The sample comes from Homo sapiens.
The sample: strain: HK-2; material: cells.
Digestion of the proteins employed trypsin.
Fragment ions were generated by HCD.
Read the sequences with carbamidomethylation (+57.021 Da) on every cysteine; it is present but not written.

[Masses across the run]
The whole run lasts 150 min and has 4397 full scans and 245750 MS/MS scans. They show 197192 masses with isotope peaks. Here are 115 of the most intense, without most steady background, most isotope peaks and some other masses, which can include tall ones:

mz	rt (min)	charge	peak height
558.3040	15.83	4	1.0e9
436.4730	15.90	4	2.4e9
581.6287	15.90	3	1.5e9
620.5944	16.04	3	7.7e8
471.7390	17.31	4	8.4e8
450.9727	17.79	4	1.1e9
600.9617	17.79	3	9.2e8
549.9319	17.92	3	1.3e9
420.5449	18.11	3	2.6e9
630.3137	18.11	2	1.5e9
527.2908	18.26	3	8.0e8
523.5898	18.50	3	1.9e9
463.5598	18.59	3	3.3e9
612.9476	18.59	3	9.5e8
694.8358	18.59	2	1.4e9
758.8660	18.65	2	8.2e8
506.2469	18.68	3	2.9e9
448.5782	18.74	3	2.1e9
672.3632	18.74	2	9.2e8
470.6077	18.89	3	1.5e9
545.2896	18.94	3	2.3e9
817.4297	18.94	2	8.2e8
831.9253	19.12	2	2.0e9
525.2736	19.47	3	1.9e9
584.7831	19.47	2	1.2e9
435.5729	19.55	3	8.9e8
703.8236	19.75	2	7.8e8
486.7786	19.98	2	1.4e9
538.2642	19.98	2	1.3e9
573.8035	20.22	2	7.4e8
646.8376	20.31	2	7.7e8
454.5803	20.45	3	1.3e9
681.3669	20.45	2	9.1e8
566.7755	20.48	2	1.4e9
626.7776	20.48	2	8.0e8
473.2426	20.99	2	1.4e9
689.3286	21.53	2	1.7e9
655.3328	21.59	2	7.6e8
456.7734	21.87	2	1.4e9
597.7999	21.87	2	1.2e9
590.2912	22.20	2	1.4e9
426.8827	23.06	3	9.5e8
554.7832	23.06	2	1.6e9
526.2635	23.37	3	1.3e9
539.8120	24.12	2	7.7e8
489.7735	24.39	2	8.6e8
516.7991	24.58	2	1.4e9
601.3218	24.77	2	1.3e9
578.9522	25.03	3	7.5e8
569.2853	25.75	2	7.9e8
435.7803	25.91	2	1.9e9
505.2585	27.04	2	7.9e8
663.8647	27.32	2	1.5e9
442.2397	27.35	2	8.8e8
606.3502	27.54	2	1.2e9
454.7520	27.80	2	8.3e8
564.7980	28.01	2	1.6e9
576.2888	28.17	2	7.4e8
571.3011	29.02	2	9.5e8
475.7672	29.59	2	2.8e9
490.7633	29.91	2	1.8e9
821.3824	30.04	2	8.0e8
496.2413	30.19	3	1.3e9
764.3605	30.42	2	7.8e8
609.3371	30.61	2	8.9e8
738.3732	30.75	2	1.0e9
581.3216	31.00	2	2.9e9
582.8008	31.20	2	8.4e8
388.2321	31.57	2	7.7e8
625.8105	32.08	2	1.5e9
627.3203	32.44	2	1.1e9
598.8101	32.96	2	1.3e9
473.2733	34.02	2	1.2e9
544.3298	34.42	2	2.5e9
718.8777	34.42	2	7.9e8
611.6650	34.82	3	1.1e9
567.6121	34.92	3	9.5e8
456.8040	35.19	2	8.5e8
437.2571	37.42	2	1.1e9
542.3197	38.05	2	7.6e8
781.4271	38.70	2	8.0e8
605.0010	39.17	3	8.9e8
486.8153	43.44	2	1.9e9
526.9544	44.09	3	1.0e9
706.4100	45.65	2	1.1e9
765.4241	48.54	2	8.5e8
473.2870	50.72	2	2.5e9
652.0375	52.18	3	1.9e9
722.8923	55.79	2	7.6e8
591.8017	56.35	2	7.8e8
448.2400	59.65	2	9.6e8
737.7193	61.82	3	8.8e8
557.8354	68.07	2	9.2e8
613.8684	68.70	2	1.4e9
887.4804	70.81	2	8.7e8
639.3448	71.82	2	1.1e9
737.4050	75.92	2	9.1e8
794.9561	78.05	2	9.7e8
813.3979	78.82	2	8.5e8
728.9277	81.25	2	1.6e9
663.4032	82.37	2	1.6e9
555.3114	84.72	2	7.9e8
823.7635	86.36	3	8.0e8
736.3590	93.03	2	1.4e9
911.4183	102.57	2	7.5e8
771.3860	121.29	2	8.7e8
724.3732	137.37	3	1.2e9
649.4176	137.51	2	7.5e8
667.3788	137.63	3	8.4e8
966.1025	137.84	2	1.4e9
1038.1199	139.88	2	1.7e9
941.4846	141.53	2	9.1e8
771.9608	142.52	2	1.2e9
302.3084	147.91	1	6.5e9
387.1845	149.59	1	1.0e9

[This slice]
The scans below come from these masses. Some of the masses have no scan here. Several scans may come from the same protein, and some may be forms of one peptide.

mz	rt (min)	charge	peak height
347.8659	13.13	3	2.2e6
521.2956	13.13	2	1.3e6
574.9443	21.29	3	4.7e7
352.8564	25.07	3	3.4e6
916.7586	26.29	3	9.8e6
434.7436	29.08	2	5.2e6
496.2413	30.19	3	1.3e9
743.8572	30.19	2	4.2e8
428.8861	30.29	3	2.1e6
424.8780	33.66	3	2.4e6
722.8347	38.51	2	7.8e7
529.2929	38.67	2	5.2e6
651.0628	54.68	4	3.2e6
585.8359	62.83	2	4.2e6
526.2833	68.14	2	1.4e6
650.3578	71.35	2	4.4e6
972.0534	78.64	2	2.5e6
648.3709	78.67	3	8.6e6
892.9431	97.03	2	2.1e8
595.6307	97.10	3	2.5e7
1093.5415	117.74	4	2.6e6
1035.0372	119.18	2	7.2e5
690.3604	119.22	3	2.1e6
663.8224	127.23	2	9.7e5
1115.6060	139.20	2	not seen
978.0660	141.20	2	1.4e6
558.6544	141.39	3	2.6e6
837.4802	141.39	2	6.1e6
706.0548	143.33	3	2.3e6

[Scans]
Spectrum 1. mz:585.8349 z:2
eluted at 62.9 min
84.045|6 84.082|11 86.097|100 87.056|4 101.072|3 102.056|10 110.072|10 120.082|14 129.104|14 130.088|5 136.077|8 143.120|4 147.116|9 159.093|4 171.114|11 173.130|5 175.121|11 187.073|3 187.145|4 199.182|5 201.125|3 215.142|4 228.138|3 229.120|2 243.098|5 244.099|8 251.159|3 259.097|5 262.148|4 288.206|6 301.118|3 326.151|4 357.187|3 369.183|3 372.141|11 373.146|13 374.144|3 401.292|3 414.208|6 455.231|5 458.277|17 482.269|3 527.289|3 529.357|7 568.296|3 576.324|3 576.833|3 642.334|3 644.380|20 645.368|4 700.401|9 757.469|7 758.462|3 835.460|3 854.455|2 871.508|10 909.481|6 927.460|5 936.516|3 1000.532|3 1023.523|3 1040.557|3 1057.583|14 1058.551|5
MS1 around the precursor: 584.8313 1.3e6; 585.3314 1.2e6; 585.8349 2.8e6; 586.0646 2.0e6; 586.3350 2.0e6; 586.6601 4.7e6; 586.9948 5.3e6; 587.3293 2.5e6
Ions assigned: imm E-H2O = 84.045 | imm L/I = 86.097 | imm N = 87.056 | imm Q = 101.072 | imm E = 102.056 | a2 = 143.120 | b2 = 171.114 | y1 = 175.121 | internal GE = 187.073 | internal LD-CO = 201.125 | internal NL = 228.138 | internal LD = 229.120 | y2 = 288.206 | internal GEN = 301.118 | y3 = 401.292 | b4 = 414.208 | b5 = 527.289 | y4 = 529.357 | precursor-H2O++ = 576.833 | y5 = 644.380 | y6 = 757.469 | y7 = 871.508 | y9-NH3 = 1040.557 | y9 = 1057.583
Sequence: LGENLDQILR
Reliability: near certain, 99%
Competing matches: none in contention
Protein: Importin-9 (IPO9, Q96P70)

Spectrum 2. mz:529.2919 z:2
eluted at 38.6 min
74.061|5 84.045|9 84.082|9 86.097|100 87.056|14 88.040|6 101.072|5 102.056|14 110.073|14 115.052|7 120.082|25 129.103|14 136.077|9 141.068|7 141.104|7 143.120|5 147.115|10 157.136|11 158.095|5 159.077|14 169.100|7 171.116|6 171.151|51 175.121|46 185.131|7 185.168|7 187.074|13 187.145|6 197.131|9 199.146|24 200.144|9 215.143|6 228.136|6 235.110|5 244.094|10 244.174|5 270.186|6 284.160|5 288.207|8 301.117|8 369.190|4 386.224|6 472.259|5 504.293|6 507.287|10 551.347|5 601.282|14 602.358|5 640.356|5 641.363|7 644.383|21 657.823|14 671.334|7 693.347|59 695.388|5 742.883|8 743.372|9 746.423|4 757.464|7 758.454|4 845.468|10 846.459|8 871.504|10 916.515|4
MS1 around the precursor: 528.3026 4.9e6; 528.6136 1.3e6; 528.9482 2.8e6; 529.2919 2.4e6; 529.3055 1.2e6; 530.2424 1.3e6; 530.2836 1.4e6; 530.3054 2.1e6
Against scan 1, the neutral mass is about 113.09 Da lighter. The peaks in common include scan 1's y1, y2, y5, y6 and y7. Shifted by that mass: scan 1's b4 to 301.117 (b3 here).
Ions assigned: imm E-H2O = 84.045 | imm L/I = 86.097 | imm N = 87.056 | imm D = 88.040 | imm Q = 101.072 | imm E = 102.056 | y1-NH3 = 158.095 | a2 = 159.077 | y1 = 175.121 | b2 = 187.074 | y2 = 288.207 | b3 = 301.117 | y5 = 644.383 | y6 = 757.464 | y7 = 871.504
Sequence: GENLDQILR
Reliability: near certain, 98%
Competing matches: none in contention
Protein: Importin-9 (IPO9, Q96P70)

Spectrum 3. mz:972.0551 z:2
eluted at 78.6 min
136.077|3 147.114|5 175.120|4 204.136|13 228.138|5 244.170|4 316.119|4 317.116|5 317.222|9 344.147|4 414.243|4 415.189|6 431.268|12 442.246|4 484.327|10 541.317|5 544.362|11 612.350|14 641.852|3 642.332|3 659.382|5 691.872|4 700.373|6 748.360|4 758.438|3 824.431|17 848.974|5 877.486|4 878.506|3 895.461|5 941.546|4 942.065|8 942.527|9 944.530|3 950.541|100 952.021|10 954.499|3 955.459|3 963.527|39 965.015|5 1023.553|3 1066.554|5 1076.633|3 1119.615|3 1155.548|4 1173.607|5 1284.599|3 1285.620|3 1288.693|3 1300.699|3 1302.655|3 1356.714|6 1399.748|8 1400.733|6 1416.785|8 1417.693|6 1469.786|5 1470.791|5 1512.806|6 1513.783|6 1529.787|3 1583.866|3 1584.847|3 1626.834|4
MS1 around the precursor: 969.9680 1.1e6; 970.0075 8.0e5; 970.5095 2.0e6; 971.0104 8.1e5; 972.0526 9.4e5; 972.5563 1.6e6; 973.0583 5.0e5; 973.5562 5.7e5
Ions assigned: y1 = 147.114 | y2 = 204.136 | y3 = 317.222 | y4-NH3 = 414.243 | y4 = 431.268 | b4 = 442.246 | b5 = 541.317 | b6 = 612.350 | b12-NH3++ = 642.332 | b13-NH3++ = 691.872 | b13++ = 700.373 | b8 = 824.431 | b9 = 895.461 | precursor-NH3++ = 963.527 | b10 = 1066.554 | b12 = 1300.699 | b13 = 1399.748 | b14 = 1512.806 | b15 = 1626.834
Sequence: VRGEVAPDAK[Carbamyl]SFVLNLGK
Reliability: very likely, 85%
Competing matches: none in contention
Protein: Galectin-1 (LGALS1, P09382)

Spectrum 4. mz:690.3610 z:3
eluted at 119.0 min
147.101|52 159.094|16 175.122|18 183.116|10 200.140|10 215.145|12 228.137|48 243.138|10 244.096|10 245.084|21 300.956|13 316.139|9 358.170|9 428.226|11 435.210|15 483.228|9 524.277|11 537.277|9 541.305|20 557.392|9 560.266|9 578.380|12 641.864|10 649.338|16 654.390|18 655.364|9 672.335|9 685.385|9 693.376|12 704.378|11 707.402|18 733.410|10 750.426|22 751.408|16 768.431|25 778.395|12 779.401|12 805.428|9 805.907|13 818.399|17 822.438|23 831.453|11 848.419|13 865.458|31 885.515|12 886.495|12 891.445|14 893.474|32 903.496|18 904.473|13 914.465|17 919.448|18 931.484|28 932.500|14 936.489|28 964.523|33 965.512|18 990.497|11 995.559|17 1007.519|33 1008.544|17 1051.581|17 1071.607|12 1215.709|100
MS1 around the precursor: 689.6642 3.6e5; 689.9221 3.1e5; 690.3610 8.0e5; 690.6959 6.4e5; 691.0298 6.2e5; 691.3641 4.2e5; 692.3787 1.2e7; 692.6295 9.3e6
Ions assigned: a2 = 200.140 | b2 = 228.137 | internal ADG = 244.096 | b5-NH3 = 524.277 | b5 = 541.305 | y4 = 578.380 | b6 = 654.390 | y6-NH3 = 733.410 | y6 = 750.426 | b7-NH3 = 751.408 | b7 = 768.431 | y7-NH3 = 848.419 | y7 = 865.458 | b8-NH3 = 914.465 | y8-NH3 = 919.448 | b8 = 931.484 | y8 = 936.489 | y9-NH3 = 990.497 | y9 = 1007.519
Sequence: LNLEAINYMAADGDFK[Carbamyl]IK
Reliability: toss-up, 55%
Competing matches: LNLEAINYMAADGDFKIK[Carbamyl] (long shot, 35%)
The fragments leave the site open.
Protein: Galectin-1 (LGALS1, P09382)

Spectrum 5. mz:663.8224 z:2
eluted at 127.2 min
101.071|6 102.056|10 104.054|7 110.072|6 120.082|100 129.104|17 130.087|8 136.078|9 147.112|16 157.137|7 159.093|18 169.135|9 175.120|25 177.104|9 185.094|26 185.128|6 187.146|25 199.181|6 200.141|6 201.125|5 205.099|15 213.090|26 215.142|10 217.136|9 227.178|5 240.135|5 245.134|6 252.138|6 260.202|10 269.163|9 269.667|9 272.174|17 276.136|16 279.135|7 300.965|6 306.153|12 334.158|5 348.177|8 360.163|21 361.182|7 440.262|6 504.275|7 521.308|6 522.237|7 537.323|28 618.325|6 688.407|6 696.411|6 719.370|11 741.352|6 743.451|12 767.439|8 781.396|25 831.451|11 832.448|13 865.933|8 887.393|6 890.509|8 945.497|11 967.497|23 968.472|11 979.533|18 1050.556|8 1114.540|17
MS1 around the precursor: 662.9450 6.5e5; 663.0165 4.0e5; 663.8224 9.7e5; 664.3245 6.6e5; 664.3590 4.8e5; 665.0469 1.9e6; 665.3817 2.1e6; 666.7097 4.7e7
Ions assigned: imm E = 102.056 | imm M = 104.054 | imm F = 120.082 | y1-H2O = 129.104 | y1-NH3 = 130.087 | y1 = 147.112 | imm W = 159.093 | a2 = 185.094 | b2 = 213.090 | b3 = 360.163 | y4-NH3 = 504.275 | y4 = 521.308 | y6 = 781.396 | y8 = 1114.540
Sequence: DPFWMENFIK
Reliability: near certain, 98%
Competing matches: none in contention
Protein: Dyslexia-associated protein KIAA0319-like protein (KIAA0319L, Q8IZA0)

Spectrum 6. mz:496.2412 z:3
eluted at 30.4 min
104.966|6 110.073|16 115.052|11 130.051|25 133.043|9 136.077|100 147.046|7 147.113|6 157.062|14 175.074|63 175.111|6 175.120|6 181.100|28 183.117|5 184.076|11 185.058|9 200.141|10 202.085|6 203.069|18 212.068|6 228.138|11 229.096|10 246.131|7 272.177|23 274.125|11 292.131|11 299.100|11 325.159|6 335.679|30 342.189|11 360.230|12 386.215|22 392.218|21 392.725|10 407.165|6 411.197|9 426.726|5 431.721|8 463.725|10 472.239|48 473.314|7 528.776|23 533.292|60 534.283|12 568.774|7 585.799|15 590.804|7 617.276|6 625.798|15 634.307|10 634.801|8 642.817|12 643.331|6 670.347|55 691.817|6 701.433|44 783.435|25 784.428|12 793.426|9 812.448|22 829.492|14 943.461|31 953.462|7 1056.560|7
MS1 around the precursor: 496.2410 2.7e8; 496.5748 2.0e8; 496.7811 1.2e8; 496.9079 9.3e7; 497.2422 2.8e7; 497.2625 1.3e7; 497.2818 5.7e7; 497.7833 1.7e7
Ions assigned: imm H = 110.073 | imm C(cam) = 133.043 | a2 = 175.074 | y1 = 175.120 | b2-H2O = 185.058 | internal NL-CO = 200.141 | internal SN = 202.085 | b2 = 203.069 | internal NL = 228.138 | internal NN = 229.096 | internal LC-CO = 246.131 | y2 = 272.177 | internal LC = 274.125 | b3-H2O = 299.100 | y5++ = 335.679 | y3 = 386.215 | y6++ = 392.218 | y7-NH3++ = 463.725 | y7++ = 472.239 | y8++ = 528.776 | y4 = 533.292 | y9++ = 585.799 | y10-NH3++ = 634.307 | y10++ = 642.817 | y5 = 670.347 | y6 = 783.435 | y7 = 943.461 | y8 = 1056.560
Sequence: DSNNLCLHFNPR
Reliability: near certain, 99%
Competing matches: none in contention
Protein: Galectin-1 (LGALS1, P09382)

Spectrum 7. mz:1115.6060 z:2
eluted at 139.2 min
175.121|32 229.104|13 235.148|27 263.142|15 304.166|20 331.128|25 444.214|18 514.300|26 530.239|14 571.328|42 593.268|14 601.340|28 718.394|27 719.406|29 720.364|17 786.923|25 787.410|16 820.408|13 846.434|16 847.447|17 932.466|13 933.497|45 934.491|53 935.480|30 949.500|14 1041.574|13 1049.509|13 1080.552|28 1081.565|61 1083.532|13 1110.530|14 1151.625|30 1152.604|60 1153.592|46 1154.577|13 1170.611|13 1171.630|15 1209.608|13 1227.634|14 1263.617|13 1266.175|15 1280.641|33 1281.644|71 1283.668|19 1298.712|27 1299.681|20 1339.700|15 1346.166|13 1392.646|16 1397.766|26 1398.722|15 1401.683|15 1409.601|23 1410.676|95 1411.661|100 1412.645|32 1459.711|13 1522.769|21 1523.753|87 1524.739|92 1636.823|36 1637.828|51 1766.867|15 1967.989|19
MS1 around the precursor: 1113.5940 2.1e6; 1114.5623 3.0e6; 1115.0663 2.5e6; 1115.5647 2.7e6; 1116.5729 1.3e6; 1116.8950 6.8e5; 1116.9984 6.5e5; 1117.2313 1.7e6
Ions assigned: y1 = 175.121 | y2 = 304.166 | y5 = 601.340 | y11 = 1298.712 | y12 = 1397.766
Sequence: IMQEAFLVQEVVELPVTER
Reliability: very likely, 90%
Competing matches: none in contention
Protein: TBC1 domain family member 10A (TBC1D10A, Q9BXI6)

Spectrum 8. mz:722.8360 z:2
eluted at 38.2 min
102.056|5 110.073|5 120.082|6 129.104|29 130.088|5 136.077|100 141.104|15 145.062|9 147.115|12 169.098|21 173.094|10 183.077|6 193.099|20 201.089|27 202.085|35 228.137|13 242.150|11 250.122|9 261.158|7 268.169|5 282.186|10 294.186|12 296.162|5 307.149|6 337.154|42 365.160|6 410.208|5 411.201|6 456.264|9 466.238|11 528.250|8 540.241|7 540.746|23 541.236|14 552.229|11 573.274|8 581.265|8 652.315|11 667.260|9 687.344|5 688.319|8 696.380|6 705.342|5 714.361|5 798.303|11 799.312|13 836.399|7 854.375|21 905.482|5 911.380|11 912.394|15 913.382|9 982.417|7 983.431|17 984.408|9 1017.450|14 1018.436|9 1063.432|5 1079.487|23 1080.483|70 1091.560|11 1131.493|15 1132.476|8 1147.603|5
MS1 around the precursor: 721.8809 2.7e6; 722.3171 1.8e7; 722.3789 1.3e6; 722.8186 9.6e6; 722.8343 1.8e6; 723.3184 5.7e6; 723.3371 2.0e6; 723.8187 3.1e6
Ions assigned: a1 = 102.056 | imm F = 120.082 | y1-H2O = 129.104 | y1-NH3 = 130.088 | imm Y = 136.077 | y1 = 147.115 | a2 = 173.094 | b2-H2O = 183.077 | b2 = 201.089 | y2 = 294.186 | b3-H2O = 296.162 | b4-H2O = 410.208 | y4 = 466.238 | b5-H2O = 573.274 | y5 = 581.265 | y8 = 854.375 | y9 = 1017.450 | b10-H2O = 1018.436 | y10 = 1131.493
Sequence: EAINYMAADGDFK
Reliability: near certain, 99%
Competing matches: none in contention
Protein: Galectin-1 (LGALS1, P09382)

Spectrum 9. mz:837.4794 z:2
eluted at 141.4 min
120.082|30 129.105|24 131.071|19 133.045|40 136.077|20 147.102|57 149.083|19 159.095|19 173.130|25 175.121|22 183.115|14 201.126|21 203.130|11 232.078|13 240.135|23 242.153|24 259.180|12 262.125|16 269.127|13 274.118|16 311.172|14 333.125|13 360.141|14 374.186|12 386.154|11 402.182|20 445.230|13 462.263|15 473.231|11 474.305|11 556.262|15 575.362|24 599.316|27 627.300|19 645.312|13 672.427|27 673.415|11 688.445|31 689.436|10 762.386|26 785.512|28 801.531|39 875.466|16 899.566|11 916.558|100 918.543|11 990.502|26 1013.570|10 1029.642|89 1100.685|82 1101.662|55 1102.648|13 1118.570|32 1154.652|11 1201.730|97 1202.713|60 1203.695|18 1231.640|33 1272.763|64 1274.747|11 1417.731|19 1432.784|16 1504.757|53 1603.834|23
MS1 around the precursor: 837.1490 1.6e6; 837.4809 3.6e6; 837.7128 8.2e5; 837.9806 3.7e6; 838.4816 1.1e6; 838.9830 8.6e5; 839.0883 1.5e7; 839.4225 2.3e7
Ions assigned: imm C(cam) = 133.045 | y1 = 175.121 | b3 = 242.153 | internal CAT = 333.125 | b4 = 402.182 | a5 = 445.230 | b5 = 473.231 | y4 = 474.305 | b6-H2O = 556.262 | y5 = 575.362 | b7-H2O = 627.300 | b7 = 645.312 | y6 = 688.445 | y7 = 801.531 | y8 = 916.558 | y9 = 1029.642 | y10 = 1100.685 | y11 = 1201.730 | y12 = 1272.763 | y13 = 1432.784
Sequence: AGLCATAIDILTTVVR
Reliability: near certain, 99%
Competing matches: none in contention
Protein: Importin-9 (IPO9, Q96P70)

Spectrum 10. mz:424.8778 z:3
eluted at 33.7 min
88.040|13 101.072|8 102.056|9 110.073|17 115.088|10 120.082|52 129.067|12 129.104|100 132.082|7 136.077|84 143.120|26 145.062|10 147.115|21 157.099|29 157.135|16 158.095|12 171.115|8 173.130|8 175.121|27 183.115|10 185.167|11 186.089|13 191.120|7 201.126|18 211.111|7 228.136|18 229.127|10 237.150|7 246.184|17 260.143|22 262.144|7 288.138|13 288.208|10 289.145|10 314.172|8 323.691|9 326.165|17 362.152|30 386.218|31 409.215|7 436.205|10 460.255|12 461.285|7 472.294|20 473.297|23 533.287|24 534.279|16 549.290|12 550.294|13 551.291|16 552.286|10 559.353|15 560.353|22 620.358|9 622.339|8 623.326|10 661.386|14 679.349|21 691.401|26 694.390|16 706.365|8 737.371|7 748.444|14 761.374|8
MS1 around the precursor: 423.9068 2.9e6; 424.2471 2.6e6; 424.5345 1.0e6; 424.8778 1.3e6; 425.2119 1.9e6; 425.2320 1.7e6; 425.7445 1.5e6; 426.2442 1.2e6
Ions assigned: a1 = 88.040 | imm E = 102.056 | imm F = 120.082 | imm Y = 136.077 | a2 = 145.062 | y1-NH3 = 158.095 | y1 = 175.121 | b6-NH3++ = 362.152 | y3 = 386.218 | y4 = 533.287 | internal EFKF = 552.286 | y5 = 661.386
Sequence: DGYEFKFPNR
Reliability: toss-up, 55%
Competing matches: none in contention
Protein: Galectin-1 (LGALS1, P09382), if the peptide is right

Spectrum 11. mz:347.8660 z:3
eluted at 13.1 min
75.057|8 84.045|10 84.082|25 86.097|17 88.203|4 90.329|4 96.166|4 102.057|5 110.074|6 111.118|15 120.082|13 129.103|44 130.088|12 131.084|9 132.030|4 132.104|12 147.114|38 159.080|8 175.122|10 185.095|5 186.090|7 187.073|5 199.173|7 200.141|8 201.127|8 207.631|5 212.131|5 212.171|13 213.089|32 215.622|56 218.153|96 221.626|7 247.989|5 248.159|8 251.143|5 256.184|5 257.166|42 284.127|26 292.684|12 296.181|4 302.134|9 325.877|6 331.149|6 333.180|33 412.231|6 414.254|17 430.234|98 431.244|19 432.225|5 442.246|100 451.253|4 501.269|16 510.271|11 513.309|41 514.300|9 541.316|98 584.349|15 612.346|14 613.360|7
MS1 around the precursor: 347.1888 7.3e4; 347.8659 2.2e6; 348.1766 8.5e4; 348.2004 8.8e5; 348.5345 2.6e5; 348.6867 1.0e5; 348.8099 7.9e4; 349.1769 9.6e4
Against scan 3, the neutral mass is about 901.52 Da lighter. Shared peaks include that scan's b4, b5, b6 and y1.
Ions assigned: imm E-H2O = 84.045 | imm K-NH3 = 84.082 | imm E = 102.057 | b2-NH3++ = 120.082 | y1-H2O = 129.103 | y1-NH3 = 130.088 | y1 = 147.114 | internal PD-CO = 185.095 | internal GE = 187.073 | y2-H2O = 200.141 | y2-NH3 = 201.127 | internal PD = 213.089 | y4++ = 215.622 | y2 = 218.153 | b4++ = 221.626 | y5++ = 251.143 | internal APD = 284.127 | y3 = 333.180 | a4 = 414.254 | y4 = 430.234 | b4 = 442.246 | y5 = 501.269 | b5 = 541.316 | b6 = 612.346
Sequence: VRGEVAPDAK
Reliability: near certain, 99%
Competing matches: none in contention
Protein: Galectin-1 (LGALS1, P09382)

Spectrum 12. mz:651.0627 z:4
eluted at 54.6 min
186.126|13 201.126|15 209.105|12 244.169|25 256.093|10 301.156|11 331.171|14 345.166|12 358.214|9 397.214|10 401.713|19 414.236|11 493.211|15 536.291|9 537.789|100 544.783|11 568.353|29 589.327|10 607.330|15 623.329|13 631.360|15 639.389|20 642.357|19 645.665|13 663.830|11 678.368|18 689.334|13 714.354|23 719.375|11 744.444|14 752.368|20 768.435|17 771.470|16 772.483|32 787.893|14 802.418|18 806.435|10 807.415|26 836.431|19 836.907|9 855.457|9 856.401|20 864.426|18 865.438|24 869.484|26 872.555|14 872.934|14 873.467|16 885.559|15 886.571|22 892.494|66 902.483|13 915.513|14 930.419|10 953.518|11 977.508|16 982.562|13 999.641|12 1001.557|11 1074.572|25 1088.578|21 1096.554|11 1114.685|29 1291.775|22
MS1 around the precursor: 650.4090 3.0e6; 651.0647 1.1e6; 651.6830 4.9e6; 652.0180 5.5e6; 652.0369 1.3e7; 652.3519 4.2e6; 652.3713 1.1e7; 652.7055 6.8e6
Ions assigned: y10++ = 663.830 | y11++ = 714.354 | y12++ = 787.893 | y14-NH3++ = 856.401 | y8 = 1096.554
Sequence: DQHDLTYGPFTTEGHHWYQLR
Reliability: toss-up, 60%
Competing matches: none in contention
Protein: Sterol 26-hydroxylase, mitochondrial (CYP27A1, Q02318), if the peptide is right

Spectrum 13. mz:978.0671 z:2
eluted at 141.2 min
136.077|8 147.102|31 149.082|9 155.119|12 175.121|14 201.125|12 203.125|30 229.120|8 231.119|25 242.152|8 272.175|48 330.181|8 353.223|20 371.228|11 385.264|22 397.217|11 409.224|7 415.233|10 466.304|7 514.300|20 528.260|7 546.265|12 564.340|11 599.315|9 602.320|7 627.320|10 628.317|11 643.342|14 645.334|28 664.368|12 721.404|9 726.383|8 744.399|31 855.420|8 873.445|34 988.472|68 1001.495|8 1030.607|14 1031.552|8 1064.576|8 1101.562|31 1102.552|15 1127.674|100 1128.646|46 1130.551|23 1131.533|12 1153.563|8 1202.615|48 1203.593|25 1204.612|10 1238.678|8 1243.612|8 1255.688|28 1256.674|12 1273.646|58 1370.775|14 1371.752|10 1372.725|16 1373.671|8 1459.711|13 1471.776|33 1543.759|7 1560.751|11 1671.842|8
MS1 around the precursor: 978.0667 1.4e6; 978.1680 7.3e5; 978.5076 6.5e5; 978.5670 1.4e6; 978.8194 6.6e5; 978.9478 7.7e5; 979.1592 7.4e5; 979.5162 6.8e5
Ions assigned: y1 = 175.121 | b4-H2O = 353.223 | b4 = 371.228 | y3 = 409.224 | b5-H2O = 466.304 | y10++ = 564.340 | y6 = 721.404 | y9 = 1030.607 | y10 = 1127.674 | y11-NH3 = 1238.678 | y12 = 1370.775 | y13 = 1471.776
Sequence: GILSITDQPPLVQAIFSR
Reliability: very likely, 90%
Competing matches: none in contention
Protein: Serine/threonine-protein phosphatase 6 regulatory ankyrin repeat subunit C (ANKRD52, Q8NB46)
Likely interfering peptide: VMVDSLVEQEIQTSVATLDETEELPR (3+, m/z 977.84): b2 = 231.119 | y2 = 272.175 | y4 = 514.300 | b6 = 645.334 | b7 = 744.399 | b8 = 873.445 | y8 = 988.472 | b10 = 1130.551 | y11 = 1273.646

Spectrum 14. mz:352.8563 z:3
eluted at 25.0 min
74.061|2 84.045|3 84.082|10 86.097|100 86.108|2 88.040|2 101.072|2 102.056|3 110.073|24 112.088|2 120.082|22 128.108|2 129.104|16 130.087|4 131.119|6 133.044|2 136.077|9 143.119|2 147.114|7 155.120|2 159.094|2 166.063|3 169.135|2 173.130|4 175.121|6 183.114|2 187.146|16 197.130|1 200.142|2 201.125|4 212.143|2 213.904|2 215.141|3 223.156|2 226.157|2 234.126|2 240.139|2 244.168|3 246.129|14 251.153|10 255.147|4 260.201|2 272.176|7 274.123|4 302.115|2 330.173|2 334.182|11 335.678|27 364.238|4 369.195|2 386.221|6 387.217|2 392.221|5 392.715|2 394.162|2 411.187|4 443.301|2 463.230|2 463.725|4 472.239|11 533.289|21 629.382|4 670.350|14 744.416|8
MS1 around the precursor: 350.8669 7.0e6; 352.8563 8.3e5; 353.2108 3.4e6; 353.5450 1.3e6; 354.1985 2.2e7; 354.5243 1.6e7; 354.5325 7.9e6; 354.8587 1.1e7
Compared with scan 6, the neutral mass is about 430.15 Da lighter. Shared peaks include scan 6's y1, y2, y3, y4, y5, y5++, y6++ and y7++.
Ions assigned: imm L/I = 86.097 | imm H = 110.073 | imm R-NH3 = 112.088 | imm F = 120.082 | imm C(cam) = 133.044 | y1 = 175.121 | internal LH-CO = 223.156 | a2 = 246.129 | internal LH = 251.153 | y2-NH3 = 255.147 | y2 = 272.176 | b2 = 274.123 | y5++ = 335.678 | y3 = 386.221 | y6++ = 392.221 | internal CLH = 411.187 | y7-NH3++ = 463.725 | y7++ = 472.239 | y4 = 533.289 | y5 = 670.350
Sequence: LCLHFNPR
Reliability: near certain, 99%
Competing matches: none in contention
Protein: Galectin-1 (LGALS1, P09382)

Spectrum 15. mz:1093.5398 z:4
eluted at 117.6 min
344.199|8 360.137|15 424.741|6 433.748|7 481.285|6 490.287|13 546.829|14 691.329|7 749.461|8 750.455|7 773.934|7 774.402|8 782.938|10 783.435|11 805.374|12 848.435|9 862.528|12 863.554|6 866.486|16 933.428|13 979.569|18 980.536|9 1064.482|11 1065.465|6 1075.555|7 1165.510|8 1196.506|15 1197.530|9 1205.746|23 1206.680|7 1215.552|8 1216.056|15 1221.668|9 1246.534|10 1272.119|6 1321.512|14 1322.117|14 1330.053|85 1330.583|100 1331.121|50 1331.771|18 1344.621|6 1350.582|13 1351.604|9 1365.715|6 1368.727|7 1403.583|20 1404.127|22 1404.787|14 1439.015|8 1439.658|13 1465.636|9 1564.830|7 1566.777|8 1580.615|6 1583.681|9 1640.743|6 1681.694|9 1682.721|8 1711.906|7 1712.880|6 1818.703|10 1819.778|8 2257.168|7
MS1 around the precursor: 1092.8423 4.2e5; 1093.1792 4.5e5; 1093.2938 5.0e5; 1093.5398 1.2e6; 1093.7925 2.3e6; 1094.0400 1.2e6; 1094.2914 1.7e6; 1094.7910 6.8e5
Ions assigned: b3 = 344.199 | internal CQA = 360.137 | b8-H2O++ = 424.741 | b8++ = 433.748 | b9-H2O++ = 481.285 | b9++ = 490.287 | b10++ = 546.829 | y6 = 691.329 | b14-H2O++ = 773.934 | b14-NH3++ = 774.402 | b14++ = 782.938 | b14++ isotope = 783.435 | y7 = 805.374 | b8 = 866.486 | y8 = 933.428 | b9 = 979.569 | y9 = 1064.482 | y10 = 1165.510 | b11 = 1205.746 | y22++ = 1246.534 | y24++ = 1330.583 | y12 = 1350.582 | y25++ = 1404.127 | y26++ = 1439.658 | y13 = 1465.636 | b14 = 1564.830 | y14 = 1580.615 | y28++ = 1583.681 | y15 = 1681.694 | b15 = 1711.906
Sequence: NTKPPLSQLLICQAFPAVAQ[Deamidated]CTLHTDDNATMQNGGECLR
Reliability: toss-up, 55%
Competing matches: NTKPPLSQLLICQAFPAVAQCTLHTDDN[Deamidated]ATMQNGGECLR (long shot, 10%)
The fragments leave the site open.
Protein: Importin-9 (IPO9, Q96P70), if the peptide is right

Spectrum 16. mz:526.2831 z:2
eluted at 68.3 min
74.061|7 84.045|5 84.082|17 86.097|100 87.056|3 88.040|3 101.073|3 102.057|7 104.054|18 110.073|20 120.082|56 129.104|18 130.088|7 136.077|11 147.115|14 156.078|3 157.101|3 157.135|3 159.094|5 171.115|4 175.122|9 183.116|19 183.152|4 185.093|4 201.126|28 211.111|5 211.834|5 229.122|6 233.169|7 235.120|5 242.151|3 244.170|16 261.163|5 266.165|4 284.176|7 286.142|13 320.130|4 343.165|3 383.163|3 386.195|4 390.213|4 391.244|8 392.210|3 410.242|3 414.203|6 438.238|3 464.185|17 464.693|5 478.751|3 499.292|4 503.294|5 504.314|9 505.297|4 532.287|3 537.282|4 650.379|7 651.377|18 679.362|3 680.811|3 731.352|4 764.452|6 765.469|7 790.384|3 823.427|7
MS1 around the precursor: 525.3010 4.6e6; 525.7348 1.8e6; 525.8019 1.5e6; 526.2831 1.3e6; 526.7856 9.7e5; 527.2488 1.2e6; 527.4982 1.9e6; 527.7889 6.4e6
Ions assigned: imm E-H2O = 84.045 | imm K-NH3 = 84.082 | imm L/I = 86.097 | imm D = 88.040 | a1 = 102.057 | imm F = 120.082 | y1-H2O = 129.104 | y1-NH3 = 130.088 | y1 = 147.115 | a2 = 201.126 | b2-H2O = 211.111 | b2 = 229.122 | y2 = 244.170 | internal FL = 261.163 | b4-H2O = 383.163 | y4 = 504.314 | y5 = 651.377 | b7-H2O = 790.384 | y7 = 823.427
Sequence: EVDGFLFPK
Reliability: very likely, 95%
Competing matches: none in contention
Protein: Sterol 26-hydroxylase, mitochondrial (CYP27A1, Q02318)

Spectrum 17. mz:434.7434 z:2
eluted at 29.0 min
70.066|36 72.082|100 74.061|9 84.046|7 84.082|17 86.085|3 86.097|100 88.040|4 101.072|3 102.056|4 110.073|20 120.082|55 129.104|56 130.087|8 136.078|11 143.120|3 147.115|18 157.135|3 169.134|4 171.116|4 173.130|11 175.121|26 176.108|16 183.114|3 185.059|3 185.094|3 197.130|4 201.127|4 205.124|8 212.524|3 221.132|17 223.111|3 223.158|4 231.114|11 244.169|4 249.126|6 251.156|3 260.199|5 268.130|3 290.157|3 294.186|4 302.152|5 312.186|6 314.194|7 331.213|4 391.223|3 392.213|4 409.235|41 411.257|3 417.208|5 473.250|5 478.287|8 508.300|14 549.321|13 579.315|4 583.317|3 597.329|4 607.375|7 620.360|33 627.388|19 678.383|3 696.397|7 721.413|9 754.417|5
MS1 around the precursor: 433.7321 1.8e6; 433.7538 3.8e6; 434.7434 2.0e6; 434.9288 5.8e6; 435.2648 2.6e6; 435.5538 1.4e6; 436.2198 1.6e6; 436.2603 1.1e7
Ions assigned: imm V = 72.082 | imm T = 74.061 | imm F = 120.082 | y1 = 175.121 | a2 = 221.132 | b2-H2O = 231.114 | b2 = 249.126 | b3-H2O = 302.152 | y3 = 331.213 | y4 = 478.287 | y5 = 549.321 | y6 = 620.360 | y7 = 721.413
Sequence: FTAAFVGR
Reliability: near certain, 98%
Competing matches: none in contention
Protein: Importin-9 (IPO9, Q96P70)

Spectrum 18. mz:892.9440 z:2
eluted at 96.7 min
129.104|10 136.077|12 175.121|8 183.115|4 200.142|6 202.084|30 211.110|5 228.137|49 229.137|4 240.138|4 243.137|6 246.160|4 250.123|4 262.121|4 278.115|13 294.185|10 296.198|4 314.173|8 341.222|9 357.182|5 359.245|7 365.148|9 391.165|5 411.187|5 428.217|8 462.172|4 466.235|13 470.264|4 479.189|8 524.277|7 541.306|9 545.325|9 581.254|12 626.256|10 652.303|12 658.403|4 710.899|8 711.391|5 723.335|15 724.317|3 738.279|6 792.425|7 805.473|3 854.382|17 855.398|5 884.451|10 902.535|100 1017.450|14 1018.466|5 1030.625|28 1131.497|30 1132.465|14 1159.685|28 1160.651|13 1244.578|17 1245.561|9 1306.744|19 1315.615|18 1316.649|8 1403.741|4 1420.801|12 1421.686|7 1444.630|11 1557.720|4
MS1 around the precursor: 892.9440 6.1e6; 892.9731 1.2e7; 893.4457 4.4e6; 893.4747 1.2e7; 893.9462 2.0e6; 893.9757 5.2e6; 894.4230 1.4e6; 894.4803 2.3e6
Compared with scan 8, the neutral mass is about 340.22 Da heavier. Shared peaks include that scan's y2, y4, y5, y8, y9 and y10. Moved by the same mass: that scan's b2 to 541.306 (b5 here).
Ions assigned: y1-H2O = 129.104 | imm Y = 136.077 | a2 = 200.142 | b2-NH3 = 211.110 | b2 = 228.137 | y2 = 294.185 | internal LEA = 314.173 | b3 = 341.222 | internal NLE = 357.182 | internal NLEA = 428.217 | y4 = 466.235 | b4 = 470.264 | b5-NH3 = 524.277 | b5 = 541.306 | y5 = 581.254 | y6 = 652.303 | y7 = 723.335 | y8 = 854.382 | y9 = 1017.450 | y10 = 1131.497 | y11 = 1244.578 | y12 = 1315.615 | y14 = 1557.720
Sequence: LNLEAINYMAADGDFK
Reliability: near certain, 99%
Competing matches: none in contention
Protein: Galectin-1 (LGALS1, P09382)

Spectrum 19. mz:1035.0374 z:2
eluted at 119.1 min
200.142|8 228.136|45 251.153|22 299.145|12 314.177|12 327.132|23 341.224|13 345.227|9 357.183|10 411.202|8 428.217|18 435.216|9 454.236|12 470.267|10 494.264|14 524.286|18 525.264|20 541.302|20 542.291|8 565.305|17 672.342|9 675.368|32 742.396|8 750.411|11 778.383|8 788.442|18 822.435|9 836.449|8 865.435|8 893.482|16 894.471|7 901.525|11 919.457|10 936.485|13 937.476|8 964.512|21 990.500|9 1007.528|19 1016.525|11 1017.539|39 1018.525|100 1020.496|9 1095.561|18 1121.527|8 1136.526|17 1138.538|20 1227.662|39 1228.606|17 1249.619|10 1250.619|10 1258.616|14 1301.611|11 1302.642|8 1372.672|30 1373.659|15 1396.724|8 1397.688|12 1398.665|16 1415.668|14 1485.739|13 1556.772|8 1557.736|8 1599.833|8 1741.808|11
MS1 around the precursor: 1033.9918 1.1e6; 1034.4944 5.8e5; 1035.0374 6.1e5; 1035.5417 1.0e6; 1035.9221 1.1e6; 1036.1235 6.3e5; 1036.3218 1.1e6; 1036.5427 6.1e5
Relative to scan 18, this peptide measures about 284.19 Da heavier. Recurring here: that scan's b2, b3, b4 and b5. Shifted by that mass: that scan's y4 to 750.411 (y6 here), y5 to 865.435 (y7 here), y6 to 936.485 (y8 here), y7 to 1007.528 (y9 here), y9 to 1301.611 (y11 here).
Ions assigned: a2 = 200.142 | b2 = 228.136 | b3 = 341.224 | internal NLEA = 428.217 | b4 = 470.267 | b5 = 541.302 | y6 = 750.411 | y7 = 865.435 | y8-NH3 = 919.457 | y8 = 936.485 | y9-NH3 = 990.500 | y9 = 1007.528 | y10-NH3 = 1121.527 | y10 = 1138.538 | y11 = 1301.611 | y12-H2O = 1397.688 | y12-NH3 = 1398.665 | y12 = 1415.668
Sequence: LNLEAINYMAADGDFK[Carbamyl]IK
Reliability: likely, 75%
Competing matches: LNLEAINYMAADGDFKIK[Carbamyl] (long shot, 10%)
The fragments leave the site open.
Protein: Galectin-1 (LGALS1, P09382)

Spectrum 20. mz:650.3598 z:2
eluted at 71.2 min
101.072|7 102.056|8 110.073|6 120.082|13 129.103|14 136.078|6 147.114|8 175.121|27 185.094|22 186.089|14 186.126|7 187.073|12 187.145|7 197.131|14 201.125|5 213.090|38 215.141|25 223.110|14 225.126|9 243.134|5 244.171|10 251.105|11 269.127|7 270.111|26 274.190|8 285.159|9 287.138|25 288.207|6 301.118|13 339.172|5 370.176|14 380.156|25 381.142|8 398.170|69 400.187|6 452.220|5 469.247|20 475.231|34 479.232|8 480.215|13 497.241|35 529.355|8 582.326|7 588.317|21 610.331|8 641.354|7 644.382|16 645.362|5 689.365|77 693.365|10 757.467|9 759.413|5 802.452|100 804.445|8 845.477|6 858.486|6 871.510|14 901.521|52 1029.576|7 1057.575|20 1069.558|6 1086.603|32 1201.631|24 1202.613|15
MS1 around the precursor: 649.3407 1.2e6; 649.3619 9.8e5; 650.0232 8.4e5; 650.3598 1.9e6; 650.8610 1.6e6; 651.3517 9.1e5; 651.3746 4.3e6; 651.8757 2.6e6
Against scan 1, this peptide measures about 129.05 Da heavier. Shared peaks include scan 1's y1, y2, y4, y5, y6, y7 and y9.
Ions assigned: imm Q = 101.072 | a1 = 102.056 | y1 = 175.121 | a2 = 215.141 | b2-H2O = 225.126 | b2 = 243.134 | y2 = 288.207 | y4 = 529.355 | precursor-H2O++ = 641.354 | y5 = 644.382 | y6 = 757.467 | y7 = 871.510 | y9 = 1057.575
Sequence: ELGENLDQILR
Reliability: very likely, 90%
Competing matches: none in contention
Protein: Importin-9 (IPO9, Q96P70)

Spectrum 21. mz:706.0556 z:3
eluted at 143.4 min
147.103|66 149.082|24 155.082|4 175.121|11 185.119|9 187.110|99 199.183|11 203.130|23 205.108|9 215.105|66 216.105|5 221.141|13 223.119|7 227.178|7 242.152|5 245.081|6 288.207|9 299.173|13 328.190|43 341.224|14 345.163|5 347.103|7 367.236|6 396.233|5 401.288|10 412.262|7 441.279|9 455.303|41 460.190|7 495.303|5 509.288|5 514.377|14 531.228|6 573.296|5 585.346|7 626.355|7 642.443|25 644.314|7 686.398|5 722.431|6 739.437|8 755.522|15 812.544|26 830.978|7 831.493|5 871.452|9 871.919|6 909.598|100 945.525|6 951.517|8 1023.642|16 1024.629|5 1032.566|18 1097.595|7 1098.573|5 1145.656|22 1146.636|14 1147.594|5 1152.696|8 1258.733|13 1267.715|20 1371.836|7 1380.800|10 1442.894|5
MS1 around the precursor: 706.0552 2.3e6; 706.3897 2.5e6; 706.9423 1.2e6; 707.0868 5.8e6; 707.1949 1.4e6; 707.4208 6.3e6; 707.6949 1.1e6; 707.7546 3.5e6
Ions assigned: a2 = 187.110 | b2 = 215.105 | y3 = 341.224 | internal CLA = 345.163 | internal ADC = 347.103 | internal ADCL = 460.190 | y5 = 585.346 | y12++ = 686.398 | y8 = 945.525 | y17++ = 951.517 | y9 = 1032.566 | y10 = 1145.656 | y11 = 1258.733 | y12 = 1371.836
Sequence: DVADCLALILSTMKPFPPK
Reliability: very likely, 90%
Competing matches: none in contention
Protein: Serine/threonine-protein phosphatase 6 regulatory ankyrin repeat subunit C (ANKRD52, Q8NB46)

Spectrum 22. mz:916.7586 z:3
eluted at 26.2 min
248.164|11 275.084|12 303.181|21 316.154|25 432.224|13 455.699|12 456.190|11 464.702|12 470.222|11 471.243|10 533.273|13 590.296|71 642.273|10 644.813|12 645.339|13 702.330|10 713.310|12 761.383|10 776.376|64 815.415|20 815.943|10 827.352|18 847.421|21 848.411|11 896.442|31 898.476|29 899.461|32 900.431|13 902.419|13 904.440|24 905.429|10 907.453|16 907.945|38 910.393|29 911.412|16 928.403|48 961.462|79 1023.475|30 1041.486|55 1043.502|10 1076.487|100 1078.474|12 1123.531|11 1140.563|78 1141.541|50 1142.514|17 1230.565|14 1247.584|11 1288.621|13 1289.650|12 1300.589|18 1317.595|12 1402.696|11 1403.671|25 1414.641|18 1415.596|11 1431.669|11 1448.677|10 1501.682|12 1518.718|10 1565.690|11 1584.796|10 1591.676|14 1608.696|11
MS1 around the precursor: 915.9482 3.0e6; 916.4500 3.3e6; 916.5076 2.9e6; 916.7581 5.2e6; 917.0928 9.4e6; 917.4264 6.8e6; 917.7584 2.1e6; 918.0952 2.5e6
Ions assigned: internal CN = 275.084 | y2 = 303.181 | y3 = 432.224 | b9-H2O++ = 455.699 | b9-NH3++ = 456.190 | b9++ = 464.702 | b4 = 470.222 | y4 = 533.273 | y5 = 590.296 | b6 = 642.273 | b7 = 713.310 | y6 = 776.376 | b8 = 827.352 | y7 = 847.421 | y16-NH3++ = 902.419 | y8 = 904.440 | b9-H2O = 910.393 | b9 = 928.403 | y9 = 961.462 | b10-H2O = 1023.475 | b10 = 1041.486 | y10 = 1076.487 | b11-NH3 = 1123.531 | b11 = 1140.563 | y11-NH3 = 1230.565 | y11 = 1247.584 | b12 = 1300.589 | y12-NH3 = 1317.595 | b13 = 1414.641 | y13 = 1448.677 | b14 = 1501.682 | y14-NH3 = 1591.676 | y14 = 1608.696
Sequence: FNAHGDANTIVCNSK[Carbamyl]DGGAWGTEQR
Reliability: very likely, 90%
Competing matches: none in contention
Protein: Galectin-1 (LGALS1, P09382)

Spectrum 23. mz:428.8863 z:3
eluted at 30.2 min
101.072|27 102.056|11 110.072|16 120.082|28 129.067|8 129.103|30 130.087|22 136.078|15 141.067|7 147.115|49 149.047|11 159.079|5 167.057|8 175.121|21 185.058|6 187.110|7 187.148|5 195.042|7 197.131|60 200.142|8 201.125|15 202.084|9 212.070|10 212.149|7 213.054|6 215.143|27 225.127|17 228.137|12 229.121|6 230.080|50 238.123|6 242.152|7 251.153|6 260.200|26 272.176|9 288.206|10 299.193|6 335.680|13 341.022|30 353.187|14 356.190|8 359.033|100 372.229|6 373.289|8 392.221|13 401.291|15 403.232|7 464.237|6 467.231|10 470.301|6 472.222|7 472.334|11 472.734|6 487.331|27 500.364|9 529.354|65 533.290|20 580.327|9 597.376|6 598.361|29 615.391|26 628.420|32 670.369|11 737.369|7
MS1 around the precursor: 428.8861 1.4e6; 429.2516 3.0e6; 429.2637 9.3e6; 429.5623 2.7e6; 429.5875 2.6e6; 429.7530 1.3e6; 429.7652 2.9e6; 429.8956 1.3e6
Compared with scan 6, this peptide measures about 202.06 Da lighter. The peaks in common include that scan's y1, y2, y4, y5++ and y6++.
Ions assigned: imm H = 110.072 | imm F = 120.082 | y1 = 175.121 | b2-NH3 = 212.070 | y2 = 272.176 | y5++ = 335.680 | y6++ = 392.221 | y4 = 533.290
Sequence: NNLCLHFNPR
Reliability: likely, 75%
Competing matches: none in contention
Protein: Galectin-1 (LGALS1, P09382), if the peptide is right

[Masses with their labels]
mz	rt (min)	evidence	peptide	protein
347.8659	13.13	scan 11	VRGEVAPDAK	LGALS1
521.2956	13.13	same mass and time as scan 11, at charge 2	VRGEVAPDAK	LGALS1
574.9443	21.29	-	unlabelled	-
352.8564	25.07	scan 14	LCLHFNPR	LGALS1
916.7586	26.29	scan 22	FNAHGDANTIVCNSK[Carbamyl]DGGAWGTEQR	LGALS1
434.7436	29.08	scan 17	FTAAFVGR	IPO9
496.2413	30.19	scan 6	DSNNLCLHFNPR	LGALS1
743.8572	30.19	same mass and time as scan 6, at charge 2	DSNNLCLHFNPR	LGALS1
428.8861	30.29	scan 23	NNLCLHFNPR (uncertain)	LGALS1, if the peptide is right
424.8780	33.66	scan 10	DGYEFKFPNR (uncertain)	LGALS1, if the peptide is right
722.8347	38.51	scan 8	EAINYMAADGDFK	LGALS1
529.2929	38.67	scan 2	GENLDQILR	IPO9
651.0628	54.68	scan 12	DQHDLTYGPFTTEGHHWYQLR (uncertain)	CYP27A1, if the peptide is right
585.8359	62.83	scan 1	LGENLDQILR	IPO9
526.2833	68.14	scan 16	EVDGFLFPK	CYP27A1
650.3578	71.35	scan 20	ELGENLDQILR	IPO9
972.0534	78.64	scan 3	VRGEVAPDAK[Carbamyl]SFVLNLGK	LGALS1
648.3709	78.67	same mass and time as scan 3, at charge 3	VRGEVAPDAK[Carbamyl]SFVLNLGK	LGALS1
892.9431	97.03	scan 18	LNLEAINYMAADGDFK	LGALS1
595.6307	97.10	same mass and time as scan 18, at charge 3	LNLEAINYMAADGDFK	LGALS1
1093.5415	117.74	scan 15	NTKPPLSQLLICQAFPAVAQ[Deamidated]CTLHTDDNATMQNGGECLR (uncertain)	IPO9, if the peptide is right
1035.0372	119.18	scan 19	LNLEAINYMAADGDFK[Carbamyl]IK (site uncertain)	LGALS1
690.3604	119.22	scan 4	LNLEAINYMAADGDFK[Carbamyl]IK (site uncertain)	LGALS1
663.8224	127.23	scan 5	DPFWMENFIK	KIAA0319L
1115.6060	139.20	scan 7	IMQEAFLVQEVVELPVTER	TBC1D10A
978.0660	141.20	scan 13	GILSITDQPPLVQAIFSR	ANKRD52
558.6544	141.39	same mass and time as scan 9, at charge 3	AGLCATAIDILTTVVR	IPO9
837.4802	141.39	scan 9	AGLCATAIDILTTVVR	IPO9
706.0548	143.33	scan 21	DVADCLALILSTMKPFPPK	ANKRD52

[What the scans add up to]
- Scans 1, 2, 9, 17 and 20: 5 peptides of Importin-9 (IPO9, Q96P70). These scans cover residues 664-679, 758-765 and 777-787 of its 1041 residues. Scan 15 may belong here too.
- Scans 3, 4, 6, 8, 11, 14, 18, 19 and 22: 8 peptides of Galectin-1 (LGALS1, P09382). These scans cover residues 20-74 and 113-130 of its 135 residues. Scans 10 and 23 may belong here too.
- Scans 13 and 21: 2 peptides of Serine/threonine-protein phosphatase 6 regulatory ankyrin repeat subunit C (ANKRD52, Q8NB46). These scans cover residues 2-19 and 1006-1024 of its 1076 residues.